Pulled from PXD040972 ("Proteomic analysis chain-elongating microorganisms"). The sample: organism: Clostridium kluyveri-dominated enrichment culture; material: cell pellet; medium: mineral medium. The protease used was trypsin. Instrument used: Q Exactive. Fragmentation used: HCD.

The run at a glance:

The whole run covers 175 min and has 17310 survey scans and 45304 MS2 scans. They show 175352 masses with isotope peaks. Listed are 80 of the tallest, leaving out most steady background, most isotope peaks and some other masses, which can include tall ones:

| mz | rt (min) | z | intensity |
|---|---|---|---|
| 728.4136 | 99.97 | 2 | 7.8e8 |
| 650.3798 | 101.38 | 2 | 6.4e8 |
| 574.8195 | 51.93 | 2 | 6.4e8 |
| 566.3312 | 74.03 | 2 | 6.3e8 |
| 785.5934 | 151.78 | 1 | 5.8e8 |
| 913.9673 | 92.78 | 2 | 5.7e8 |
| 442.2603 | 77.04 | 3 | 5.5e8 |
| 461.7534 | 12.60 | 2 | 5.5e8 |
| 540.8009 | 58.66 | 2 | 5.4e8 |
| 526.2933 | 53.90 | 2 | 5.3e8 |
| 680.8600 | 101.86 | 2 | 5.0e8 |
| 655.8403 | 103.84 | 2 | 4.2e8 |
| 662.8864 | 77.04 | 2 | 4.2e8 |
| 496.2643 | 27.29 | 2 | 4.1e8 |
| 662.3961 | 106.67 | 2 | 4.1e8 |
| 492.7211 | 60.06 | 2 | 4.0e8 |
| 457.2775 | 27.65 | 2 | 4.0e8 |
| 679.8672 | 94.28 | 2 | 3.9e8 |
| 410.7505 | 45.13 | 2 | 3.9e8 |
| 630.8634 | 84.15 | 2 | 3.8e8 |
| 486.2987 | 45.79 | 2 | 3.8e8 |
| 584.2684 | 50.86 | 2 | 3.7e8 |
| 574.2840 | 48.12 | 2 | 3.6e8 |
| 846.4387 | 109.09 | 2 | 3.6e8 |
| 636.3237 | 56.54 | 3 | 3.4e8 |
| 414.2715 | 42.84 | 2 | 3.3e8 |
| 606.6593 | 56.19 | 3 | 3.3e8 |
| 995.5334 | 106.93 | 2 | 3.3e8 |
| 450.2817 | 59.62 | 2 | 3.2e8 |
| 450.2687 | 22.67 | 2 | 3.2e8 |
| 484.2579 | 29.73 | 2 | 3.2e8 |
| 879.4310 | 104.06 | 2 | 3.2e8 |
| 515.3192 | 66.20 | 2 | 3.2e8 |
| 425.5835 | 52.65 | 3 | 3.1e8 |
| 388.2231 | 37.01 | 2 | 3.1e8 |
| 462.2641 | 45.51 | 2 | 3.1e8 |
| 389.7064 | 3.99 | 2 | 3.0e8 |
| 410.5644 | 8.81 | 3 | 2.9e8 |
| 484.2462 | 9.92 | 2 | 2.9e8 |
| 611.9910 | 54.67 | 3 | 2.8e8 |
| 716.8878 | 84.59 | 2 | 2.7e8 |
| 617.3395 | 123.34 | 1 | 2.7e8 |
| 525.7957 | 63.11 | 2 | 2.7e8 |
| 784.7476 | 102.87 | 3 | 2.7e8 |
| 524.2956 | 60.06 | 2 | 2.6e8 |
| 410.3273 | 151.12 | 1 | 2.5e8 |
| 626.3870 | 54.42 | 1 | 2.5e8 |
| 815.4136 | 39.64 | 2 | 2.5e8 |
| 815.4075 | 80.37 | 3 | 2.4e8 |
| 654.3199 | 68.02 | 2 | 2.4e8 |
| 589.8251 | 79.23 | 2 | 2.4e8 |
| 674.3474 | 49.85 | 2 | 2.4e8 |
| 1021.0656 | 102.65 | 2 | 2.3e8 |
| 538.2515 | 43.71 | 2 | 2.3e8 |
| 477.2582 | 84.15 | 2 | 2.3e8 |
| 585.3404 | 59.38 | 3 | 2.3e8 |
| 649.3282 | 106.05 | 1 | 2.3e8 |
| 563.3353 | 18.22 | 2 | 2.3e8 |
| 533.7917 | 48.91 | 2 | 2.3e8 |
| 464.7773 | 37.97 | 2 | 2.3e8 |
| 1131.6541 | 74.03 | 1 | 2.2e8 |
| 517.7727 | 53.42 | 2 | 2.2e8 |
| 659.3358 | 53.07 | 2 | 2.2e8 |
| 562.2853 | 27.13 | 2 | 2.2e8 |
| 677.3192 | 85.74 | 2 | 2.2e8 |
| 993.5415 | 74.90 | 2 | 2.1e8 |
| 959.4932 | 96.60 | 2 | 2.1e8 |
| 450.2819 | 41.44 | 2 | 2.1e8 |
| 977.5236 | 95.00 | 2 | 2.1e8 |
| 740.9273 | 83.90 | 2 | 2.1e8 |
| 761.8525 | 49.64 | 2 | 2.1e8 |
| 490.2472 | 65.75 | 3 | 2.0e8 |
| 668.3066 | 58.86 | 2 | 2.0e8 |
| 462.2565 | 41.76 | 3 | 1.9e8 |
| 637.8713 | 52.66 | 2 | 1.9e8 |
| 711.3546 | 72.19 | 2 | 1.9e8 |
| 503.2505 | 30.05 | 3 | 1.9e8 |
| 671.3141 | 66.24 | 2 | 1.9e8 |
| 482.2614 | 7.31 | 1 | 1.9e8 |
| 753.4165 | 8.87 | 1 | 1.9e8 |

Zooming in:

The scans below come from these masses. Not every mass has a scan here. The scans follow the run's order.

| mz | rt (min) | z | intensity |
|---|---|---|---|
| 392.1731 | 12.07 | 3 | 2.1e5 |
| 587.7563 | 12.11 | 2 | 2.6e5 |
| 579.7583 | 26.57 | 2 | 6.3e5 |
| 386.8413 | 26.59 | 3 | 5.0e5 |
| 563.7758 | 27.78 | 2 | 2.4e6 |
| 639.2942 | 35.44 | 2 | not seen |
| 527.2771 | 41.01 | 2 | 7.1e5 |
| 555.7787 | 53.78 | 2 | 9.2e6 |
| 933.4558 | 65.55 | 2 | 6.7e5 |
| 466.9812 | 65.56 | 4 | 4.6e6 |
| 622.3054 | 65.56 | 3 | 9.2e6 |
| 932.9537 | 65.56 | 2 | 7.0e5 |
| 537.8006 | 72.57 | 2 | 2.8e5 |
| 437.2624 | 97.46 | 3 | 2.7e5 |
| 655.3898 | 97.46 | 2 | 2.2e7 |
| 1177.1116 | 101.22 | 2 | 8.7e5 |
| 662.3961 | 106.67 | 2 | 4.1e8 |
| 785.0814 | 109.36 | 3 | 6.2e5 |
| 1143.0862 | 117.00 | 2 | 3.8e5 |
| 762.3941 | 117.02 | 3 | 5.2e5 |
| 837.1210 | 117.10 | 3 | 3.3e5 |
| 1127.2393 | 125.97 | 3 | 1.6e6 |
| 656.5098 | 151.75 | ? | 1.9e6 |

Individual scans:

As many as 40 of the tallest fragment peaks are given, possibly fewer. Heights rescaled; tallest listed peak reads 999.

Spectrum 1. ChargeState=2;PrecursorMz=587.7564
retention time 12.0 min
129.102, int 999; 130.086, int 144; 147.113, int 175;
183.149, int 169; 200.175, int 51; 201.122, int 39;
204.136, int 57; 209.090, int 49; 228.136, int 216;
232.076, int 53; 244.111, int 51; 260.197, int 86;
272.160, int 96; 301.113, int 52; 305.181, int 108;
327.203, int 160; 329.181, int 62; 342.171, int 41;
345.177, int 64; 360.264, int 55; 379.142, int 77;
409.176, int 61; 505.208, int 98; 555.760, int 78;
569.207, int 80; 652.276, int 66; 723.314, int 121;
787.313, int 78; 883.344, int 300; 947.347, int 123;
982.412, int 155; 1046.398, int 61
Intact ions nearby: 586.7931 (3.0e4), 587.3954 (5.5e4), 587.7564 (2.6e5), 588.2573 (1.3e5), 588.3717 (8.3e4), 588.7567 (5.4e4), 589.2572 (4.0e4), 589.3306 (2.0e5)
Suggested sequence: KVC[Carbamidomethyl]AFC[Carbamidomethyl]M[Oxidation]DK, confident
Explained peaks:
mz,ion
147.113,y1
409.176,y3
569.207,y4
787.313,y6
947.347,y7
129.102,y1-18
130.086,y1-17
345.177,y3-64
505.208,y4-64
652.276,y5-64
723.314,y6-64
883.344,y7-64
982.412,y8-64
200.175,a2
555.760,p-64(2+)

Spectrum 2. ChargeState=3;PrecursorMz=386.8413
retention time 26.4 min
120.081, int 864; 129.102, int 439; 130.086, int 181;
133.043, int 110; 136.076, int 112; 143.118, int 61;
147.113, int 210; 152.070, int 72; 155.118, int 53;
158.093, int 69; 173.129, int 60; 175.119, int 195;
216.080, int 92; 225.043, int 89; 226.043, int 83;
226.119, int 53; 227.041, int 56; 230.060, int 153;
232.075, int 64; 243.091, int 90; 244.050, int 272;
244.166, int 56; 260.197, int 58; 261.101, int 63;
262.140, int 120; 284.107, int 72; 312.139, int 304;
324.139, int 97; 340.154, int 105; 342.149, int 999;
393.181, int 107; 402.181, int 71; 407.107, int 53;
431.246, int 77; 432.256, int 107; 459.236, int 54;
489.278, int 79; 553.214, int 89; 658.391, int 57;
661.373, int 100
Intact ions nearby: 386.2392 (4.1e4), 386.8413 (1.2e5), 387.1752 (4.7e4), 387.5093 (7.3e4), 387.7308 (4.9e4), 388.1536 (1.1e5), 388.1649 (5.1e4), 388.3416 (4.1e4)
Relative to scan 1, the neutral mass is about 16.00 Da lighter. The peaks in common include that scan's y1. Moved by the same mass: scan 1's y3 to 393.181, y4 to 553.214.
Suggested sequence: KVC[Carbamidomethyl]AFC[Carbamidomethyl]MDK, confident
Explained peaks:
mz,ion
147.113,y1
262.140,y2
393.181,y3
553.214,y4
459.236,b4
129.102,y1-18
130.086,y1-17
431.246,a4
407.107,int C[Carbamidomethyl]MD
120.081,imm. F
133.043,imm. C(cam)

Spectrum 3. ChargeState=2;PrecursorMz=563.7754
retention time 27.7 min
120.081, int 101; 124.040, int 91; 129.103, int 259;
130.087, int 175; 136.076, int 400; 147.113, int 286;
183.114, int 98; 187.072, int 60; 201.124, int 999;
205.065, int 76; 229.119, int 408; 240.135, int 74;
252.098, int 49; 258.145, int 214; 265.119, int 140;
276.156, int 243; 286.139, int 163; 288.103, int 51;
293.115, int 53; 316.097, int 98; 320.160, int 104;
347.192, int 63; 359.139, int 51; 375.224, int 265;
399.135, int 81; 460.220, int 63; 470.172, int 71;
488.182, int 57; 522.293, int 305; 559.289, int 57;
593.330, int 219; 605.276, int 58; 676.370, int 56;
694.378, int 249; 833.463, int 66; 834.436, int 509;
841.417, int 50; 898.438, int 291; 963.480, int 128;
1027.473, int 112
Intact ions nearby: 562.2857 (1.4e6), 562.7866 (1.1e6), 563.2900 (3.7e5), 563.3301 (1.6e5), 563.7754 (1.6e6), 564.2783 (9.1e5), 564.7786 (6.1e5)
Suggested sequence: VEGM[Oxidation]TAFVEK, confident
Explained peaks:
mz,ion
147.113,y1
276.156,y2
375.224,y3
522.293,y4
593.330,y5
694.378,y6
841.417,y7
898.438,y8
1027.473,y9
229.119,b2
286.139,b3
129.103,y1-18
130.087,y1-17
676.370,y6-18
834.436,y8-64
963.480,y9-64
201.124,a2
258.145,a3
187.072,int EG
205.065,int GM[Oxidation]
320.160,int TAF
120.081,imm. F

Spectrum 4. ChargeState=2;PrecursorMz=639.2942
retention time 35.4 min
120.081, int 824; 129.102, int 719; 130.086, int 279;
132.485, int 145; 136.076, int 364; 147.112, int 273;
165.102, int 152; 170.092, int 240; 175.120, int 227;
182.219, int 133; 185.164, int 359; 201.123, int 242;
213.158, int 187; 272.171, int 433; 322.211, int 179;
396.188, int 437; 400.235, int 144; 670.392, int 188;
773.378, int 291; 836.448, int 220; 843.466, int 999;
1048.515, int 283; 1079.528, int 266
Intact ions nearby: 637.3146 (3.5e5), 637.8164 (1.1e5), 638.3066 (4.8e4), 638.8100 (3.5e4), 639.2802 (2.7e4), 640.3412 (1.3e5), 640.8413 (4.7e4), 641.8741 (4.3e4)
Suggested sequence: no confident match

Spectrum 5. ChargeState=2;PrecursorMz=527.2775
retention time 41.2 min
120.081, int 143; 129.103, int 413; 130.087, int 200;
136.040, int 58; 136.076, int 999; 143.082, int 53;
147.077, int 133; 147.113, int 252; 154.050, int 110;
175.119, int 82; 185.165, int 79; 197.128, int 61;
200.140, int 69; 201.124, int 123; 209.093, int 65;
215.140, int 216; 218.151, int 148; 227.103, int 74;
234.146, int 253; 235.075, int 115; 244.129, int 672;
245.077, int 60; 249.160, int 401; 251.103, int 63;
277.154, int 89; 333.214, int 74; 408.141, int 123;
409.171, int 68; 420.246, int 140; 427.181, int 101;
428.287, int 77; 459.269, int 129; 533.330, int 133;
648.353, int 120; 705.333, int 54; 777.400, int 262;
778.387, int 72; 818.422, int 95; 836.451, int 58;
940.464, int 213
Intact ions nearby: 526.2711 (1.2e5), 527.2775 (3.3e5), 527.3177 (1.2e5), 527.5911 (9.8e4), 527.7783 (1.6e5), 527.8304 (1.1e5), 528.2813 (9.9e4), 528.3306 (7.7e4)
Suggested sequence: IYEDISVSK, confident
Explained peaks:
mz,ion
147.113,y1
234.146,y2
333.214,y3
420.246,y4
533.330,y5
648.353,y6
777.400,y7
940.464,y8
277.154,b2
129.103,y1-18
130.087,y1-17
249.160,a2
201.124,int IS
245.077,int ED
408.141,int YED
136.076,imm. Y

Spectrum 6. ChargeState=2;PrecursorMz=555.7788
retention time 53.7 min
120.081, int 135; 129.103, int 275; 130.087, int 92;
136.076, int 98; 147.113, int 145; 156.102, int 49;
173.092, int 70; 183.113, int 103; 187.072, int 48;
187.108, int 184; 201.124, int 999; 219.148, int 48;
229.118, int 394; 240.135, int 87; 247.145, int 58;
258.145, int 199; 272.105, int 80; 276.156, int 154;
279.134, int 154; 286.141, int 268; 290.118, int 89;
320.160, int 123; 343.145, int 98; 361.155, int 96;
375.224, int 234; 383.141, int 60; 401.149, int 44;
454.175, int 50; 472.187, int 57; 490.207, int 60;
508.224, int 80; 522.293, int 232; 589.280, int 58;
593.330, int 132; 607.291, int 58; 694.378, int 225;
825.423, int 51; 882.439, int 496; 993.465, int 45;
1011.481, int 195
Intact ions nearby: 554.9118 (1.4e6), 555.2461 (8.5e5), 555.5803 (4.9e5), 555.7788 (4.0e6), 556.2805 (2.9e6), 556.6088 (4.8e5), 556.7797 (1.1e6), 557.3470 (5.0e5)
Compared with scan 3, this peptide measures about 15.99 Da lighter. Shared peaks include that scan's b2, b3, y1, y2, y3, y4, y5 and y6. Moved by the same mass: that scan's y7 to 825.423, y8 to 882.439, y9 to 1011.481.
Suggested sequence: VEGMTAFVEK, confident
Explained peaks:
mz,ion
147.113,y1
276.156,y2
375.224,y3
522.293,y4
593.330,y5
694.378,y6
825.423,y7
882.439,y8
1011.481,y9
229.118,b2
286.141,b3
129.103,y1-18
130.087,y1-17
993.465,y9-18
201.124,a2
258.145,a3
173.092,int TA
187.072,int EG
219.148,int FV-28
247.145,int FV
272.105,int GMT-18
290.118,int GMT
320.160,int TAF
361.155,int GMTA
120.081,imm. F

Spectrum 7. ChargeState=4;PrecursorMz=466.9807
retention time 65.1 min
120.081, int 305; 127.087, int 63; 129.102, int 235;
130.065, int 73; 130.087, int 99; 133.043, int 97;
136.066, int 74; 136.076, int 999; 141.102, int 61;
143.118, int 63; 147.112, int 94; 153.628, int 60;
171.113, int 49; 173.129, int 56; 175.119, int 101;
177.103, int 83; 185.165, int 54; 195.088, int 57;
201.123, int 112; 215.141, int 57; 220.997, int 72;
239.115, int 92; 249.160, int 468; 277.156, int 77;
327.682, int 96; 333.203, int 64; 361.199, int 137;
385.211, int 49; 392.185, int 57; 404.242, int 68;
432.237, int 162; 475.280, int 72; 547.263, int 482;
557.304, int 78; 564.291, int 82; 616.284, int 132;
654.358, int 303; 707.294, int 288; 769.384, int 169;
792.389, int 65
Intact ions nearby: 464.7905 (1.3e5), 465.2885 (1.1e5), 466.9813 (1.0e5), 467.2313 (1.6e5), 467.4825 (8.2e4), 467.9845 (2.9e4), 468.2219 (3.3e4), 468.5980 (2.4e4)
Suggested sequence: RGFADC[Carbamidomethyl]IYLDPATHTK, confident
Explained peaks:
mz,ion
147.112,y1
557.304,y5
654.358,y6
327.682,y6(2+)
769.384,y7
361.199,b3
432.237,b4
547.263,b5
707.294,b6
129.102,y1-18
130.087,y1-17
333.203,a3
404.242,a4
239.115,int TH
249.160,int IY-28
277.156,int IY
120.081,imm. F
133.043,imm. C(cam)
136.076,imm. Y

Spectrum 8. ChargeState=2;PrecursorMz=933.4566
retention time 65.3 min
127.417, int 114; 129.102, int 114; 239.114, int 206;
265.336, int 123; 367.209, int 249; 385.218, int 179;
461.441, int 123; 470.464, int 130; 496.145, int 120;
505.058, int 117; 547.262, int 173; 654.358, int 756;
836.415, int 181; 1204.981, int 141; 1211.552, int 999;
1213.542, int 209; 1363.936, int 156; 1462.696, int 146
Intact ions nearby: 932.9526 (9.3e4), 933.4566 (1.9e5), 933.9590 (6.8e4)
Suggested sequence: RGFADC[Carbamidomethyl]IYLDPATHTK via the M+1 peak, possible
Explained peaks:
mz,ion
385.218,y3
654.358,y6
547.262,b5
1211.552,b10
129.102,y1-18
367.209,y3-18
1462.696,b13-18
239.114,int TH

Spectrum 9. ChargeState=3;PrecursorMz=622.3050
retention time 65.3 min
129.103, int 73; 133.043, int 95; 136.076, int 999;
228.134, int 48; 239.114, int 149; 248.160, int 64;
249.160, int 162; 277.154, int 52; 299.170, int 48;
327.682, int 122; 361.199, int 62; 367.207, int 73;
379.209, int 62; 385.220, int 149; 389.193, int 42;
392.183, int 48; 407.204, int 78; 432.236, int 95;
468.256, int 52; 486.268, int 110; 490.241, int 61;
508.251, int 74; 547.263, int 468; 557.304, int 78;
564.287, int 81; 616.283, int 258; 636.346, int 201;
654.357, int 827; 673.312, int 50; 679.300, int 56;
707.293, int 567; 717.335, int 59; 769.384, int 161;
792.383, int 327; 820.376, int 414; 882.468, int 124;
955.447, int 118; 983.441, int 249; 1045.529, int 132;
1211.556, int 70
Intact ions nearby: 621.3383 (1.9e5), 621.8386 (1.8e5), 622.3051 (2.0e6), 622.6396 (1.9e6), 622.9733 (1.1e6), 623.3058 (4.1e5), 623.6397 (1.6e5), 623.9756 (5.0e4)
Same neutral mass as scan 7, at another charge and at about the same time. Shared peaks include scan 7's b3, b4, b5, b6, y5, y6, y6(2+) and y7.
Suggested sequence: RGFADC[Carbamidomethyl]IYLDPATHTK, confident
Explained peaks:
mz,ion
248.160,y2
385.220,y3
486.268,y4
557.304,y5
654.357,y6
327.682,y6(2+)
769.384,y7
882.468,y8
1045.529,y9
717.335,y12(2+)
361.199,b3
432.236,b4
547.263,b5
707.293,b6
820.376,b7
983.441,b8
1211.556,b10
129.103,y1-18
367.207,y3-18
468.256,y4-18
636.346,y6-18
679.300,a6
792.383,a7
955.447,a8
239.114,int TH
249.160,int IY-28
277.154,int IY
392.183,int YLD
407.204,int PATH
508.251,int PATHT
133.043,imm. C(cam)
136.076,imm. Y

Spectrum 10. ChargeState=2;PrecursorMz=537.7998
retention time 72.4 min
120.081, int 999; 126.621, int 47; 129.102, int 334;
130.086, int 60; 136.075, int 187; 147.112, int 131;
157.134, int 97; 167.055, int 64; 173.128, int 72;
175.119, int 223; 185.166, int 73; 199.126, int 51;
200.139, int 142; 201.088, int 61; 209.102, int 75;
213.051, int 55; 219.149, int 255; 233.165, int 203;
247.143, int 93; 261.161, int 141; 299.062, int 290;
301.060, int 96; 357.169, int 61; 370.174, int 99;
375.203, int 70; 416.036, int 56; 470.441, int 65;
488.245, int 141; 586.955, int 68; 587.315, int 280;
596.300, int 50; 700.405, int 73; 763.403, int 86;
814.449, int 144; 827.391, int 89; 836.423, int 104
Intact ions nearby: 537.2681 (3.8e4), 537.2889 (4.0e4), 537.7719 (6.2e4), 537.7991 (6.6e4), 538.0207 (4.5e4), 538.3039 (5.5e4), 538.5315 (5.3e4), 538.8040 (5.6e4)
Suggested sequence: LFNIVTPDR, confident
Explained peaks:
mz,ion
175.119,y1
488.245,y4
587.315,y5
700.405,y6
814.449,y7
261.161,b2
375.203,b3
370.174,y3-17
233.165,a2
120.081,imm. F

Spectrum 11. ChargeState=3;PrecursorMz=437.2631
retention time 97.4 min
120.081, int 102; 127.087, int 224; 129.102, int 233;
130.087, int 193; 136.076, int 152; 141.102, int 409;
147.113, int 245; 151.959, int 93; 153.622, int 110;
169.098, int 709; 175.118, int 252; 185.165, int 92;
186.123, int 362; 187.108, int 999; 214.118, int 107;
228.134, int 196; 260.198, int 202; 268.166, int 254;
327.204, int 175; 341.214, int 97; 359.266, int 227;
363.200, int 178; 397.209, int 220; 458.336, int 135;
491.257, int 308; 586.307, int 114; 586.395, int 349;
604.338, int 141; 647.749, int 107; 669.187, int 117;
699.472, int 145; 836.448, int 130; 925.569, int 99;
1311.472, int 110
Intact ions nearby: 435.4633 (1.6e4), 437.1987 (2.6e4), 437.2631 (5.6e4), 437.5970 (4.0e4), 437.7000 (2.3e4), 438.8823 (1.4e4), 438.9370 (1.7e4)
Suggested sequence: DVPAVELGAVVIK, confident
Explained peaks:
mz,ion
147.113,y1
260.198,y2
359.266,y3
458.336,y4
586.395,y6
699.472,y7
129.102,y1-18
130.087,y1-17
187.108,a2
228.134,int GAV
268.166,int VPA
327.204,int GAVV
397.209,int PAVE

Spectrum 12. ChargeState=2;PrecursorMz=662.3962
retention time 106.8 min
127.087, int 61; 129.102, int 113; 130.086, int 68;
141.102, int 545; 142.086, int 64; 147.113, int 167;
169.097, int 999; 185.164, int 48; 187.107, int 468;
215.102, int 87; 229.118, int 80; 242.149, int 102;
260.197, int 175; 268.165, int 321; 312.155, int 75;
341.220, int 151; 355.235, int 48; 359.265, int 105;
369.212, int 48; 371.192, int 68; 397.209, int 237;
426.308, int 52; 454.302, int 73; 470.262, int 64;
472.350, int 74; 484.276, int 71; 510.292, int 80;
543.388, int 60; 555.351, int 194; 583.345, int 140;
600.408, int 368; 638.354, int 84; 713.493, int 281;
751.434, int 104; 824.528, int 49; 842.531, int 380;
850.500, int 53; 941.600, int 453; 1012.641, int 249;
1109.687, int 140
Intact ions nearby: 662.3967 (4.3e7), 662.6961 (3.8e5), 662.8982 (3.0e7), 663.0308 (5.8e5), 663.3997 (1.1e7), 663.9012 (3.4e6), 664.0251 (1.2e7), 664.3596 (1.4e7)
Suggested sequence: no peptide assigned

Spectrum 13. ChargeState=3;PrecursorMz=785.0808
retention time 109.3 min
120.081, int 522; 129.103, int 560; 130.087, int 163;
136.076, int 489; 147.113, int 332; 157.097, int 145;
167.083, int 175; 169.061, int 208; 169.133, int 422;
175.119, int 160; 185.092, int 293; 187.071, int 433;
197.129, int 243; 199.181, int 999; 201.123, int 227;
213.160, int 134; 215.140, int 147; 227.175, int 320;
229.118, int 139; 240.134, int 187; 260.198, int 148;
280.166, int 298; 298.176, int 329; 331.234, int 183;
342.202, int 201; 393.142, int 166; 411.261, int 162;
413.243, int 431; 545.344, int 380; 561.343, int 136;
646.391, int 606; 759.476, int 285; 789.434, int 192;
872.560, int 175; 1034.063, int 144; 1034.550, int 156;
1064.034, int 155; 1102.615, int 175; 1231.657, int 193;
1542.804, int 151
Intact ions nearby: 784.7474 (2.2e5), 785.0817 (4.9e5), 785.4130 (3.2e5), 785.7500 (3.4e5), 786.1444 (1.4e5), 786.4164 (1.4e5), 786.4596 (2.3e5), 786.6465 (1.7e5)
Suggested sequence: IIYNDFVEKEDDIITGTVIR, probable
Explained peaks:
mz,ion
175.119,y1
545.344,y5
646.391,y6
759.476,y7
872.560,y8
1102.615,y10
1231.657,y11
1064.034,y18(2+)
227.175,b2
199.181,a2
197.129,int IT-18
201.123,int TV
213.160,int VI
215.140,int IT
229.118,int VE
342.202,int DII
393.142,int YND
120.081,imm. F
136.076,imm. Y

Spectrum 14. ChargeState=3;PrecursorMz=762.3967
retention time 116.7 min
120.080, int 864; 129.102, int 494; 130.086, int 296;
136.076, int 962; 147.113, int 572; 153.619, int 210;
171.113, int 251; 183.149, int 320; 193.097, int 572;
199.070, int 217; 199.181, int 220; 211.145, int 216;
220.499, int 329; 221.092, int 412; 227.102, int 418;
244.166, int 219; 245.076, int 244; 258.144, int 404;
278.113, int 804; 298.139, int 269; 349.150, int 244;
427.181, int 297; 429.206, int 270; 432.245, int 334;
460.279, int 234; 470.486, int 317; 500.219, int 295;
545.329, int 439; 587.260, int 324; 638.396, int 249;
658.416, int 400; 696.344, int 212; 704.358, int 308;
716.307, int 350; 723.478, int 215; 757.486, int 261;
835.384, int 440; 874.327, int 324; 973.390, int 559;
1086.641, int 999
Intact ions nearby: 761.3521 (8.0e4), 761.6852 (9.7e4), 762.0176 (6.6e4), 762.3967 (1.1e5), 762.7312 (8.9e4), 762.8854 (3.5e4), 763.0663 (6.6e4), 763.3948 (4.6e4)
Suggested sequence: SPC[Carbamidomethyl]EIGDDVLIGANSVILEGVK, probable
Explained peaks:
mz,ion
147.113,y1
432.245,y4
545.329,y5
658.416,y6
757.486,y7
587.260,b5
874.327,b8
973.390,b9
129.102,y1-18
130.086,y1-17
500.219,int PC[Carbamidomethyl]EI

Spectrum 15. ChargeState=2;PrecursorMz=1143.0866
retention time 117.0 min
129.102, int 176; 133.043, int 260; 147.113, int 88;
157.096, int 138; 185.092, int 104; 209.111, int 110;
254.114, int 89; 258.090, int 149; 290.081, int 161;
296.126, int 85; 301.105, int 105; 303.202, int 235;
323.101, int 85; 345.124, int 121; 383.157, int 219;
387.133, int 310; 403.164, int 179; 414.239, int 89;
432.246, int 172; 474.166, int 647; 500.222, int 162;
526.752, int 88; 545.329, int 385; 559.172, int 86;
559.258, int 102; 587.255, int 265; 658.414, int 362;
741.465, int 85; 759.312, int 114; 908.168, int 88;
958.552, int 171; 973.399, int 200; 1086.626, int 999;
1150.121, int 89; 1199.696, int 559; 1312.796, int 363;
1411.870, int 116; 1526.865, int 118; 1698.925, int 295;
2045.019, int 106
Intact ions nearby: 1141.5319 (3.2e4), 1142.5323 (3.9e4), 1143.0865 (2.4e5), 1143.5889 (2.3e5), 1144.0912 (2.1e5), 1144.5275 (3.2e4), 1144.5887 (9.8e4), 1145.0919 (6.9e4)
The same neutral mass as scan 14, in a different charge state and at about the same time. The peaks in common include that scan's b5, b9, y1, y4, y5 and y6.
Suggested sequence: SPC[Carbamidomethyl]EIGDDVLIGANSVILEGVK, confident
Explained peaks:
mz,ion
147.113,y1
303.202,y3
432.246,y4
545.329,y5
658.414,y6
958.552,y9
1086.626,y11
1199.696,y12
1312.796,y13
1411.870,y14
1526.865,y15
1698.925,y17
185.092,b2
345.124,b3
474.166,b4
587.255,b5
759.312,b7
973.399,b9
129.102,y1-18
414.239,y4-18
157.096,a2
559.258,a5
258.090,int PC[Carbamidomethyl]
290.081,int C[Carbamidomethyl]E
387.133,int PC[Carbamidomethyl]E
403.164,int C[Carbamidomethyl]EI
500.222,int PC[Carbamidomethyl]EI
133.043,imm. C(cam)

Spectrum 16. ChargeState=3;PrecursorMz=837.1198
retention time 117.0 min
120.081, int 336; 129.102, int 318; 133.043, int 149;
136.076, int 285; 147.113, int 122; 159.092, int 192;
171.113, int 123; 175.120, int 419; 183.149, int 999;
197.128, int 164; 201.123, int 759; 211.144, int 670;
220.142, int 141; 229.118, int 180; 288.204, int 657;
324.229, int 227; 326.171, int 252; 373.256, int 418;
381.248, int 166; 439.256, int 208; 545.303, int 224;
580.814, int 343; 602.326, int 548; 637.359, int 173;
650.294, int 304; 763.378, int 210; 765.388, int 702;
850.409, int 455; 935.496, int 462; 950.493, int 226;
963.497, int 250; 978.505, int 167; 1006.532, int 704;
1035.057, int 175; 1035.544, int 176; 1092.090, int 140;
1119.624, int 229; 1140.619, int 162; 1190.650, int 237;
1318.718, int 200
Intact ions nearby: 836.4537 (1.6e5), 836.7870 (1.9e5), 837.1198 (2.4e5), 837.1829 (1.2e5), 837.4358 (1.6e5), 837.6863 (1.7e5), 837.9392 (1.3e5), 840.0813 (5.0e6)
Suggested sequence: DIPILGIC[Carbamidomethyl]LGHQAIAVAYGGDVVR via the M+2 peak, probable; alternatively DIPILGIC[Carbamidomethyl]LGHQ[Deamidated]AIAVAYGGDVVR via the M+1 peak, unlikely
The 1 Da shift has two readings: isotope or deamidation.
Explained peaks (first sequence):
mz,ion
175.120,y1
373.256,y3
545.303,y5
602.326,y6
765.388,y7
935.496,y9
1006.532,y10
1119.624,y11
1190.650,y12
1318.718,y13
978.505,y19(2+)
1035.057,y20(2+)
229.118,b2
326.171,b3
439.256,b4
201.123,a2
171.113,int LG
183.149,int IP-28
211.144,int IP
324.229,int IPI
381.248,int PILG
133.043,imm. C(cam)
136.076,imm. Y

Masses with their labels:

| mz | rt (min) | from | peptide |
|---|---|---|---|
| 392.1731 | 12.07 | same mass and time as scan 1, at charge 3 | KVC[Carbamidomethyl]AFC[Carbamidomethyl]M[Oxidation]DK |
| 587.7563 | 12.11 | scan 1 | KVC[Carbamidomethyl]AFC[Carbamidomethyl]M[Oxidation]DK |
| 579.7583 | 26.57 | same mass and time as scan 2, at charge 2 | KVC[Carbamidomethyl]AFC[Carbamidomethyl]MDK |
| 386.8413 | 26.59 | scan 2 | KVC[Carbamidomethyl]AFC[Carbamidomethyl]MDK |
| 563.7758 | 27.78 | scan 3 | VEGM[Oxidation]TAFVEK |
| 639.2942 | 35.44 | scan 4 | unlabelled |
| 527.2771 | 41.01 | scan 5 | IYEDISVSK |
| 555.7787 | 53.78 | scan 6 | VEGMTAFVEK |
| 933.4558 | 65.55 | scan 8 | RGFADC[Carbamidomethyl]IYLDPATHTK via the M+1 peak (uncertain) |
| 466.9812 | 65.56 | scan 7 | RGFADC[Carbamidomethyl]IYLDPATHTK |
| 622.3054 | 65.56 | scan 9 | RGFADC[Carbamidomethyl]IYLDPATHTK |
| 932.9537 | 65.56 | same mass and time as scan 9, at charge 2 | RGFADC[Carbamidomethyl]IYLDPATHTK |
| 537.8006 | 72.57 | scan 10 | LFNIVTPDR |
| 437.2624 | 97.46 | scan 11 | DVPAVELGAVVIK |
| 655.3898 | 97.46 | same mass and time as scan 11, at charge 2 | DVPAVELGAVVIK |
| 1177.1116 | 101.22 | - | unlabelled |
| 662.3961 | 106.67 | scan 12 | unlabelled |
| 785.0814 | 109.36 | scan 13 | IIYNDFVEKEDDIITGTVIR |
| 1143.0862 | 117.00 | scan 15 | SPC[Carbamidomethyl]EIGDDVLIGANSVILEGVK |
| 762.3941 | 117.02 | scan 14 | SPC[Carbamidomethyl]EIGDDVLIGANSVILEGVK |
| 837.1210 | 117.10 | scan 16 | DIPILGIC[Carbamidomethyl]LGHQAIAVAYGGDVVR via the M+2 peak |
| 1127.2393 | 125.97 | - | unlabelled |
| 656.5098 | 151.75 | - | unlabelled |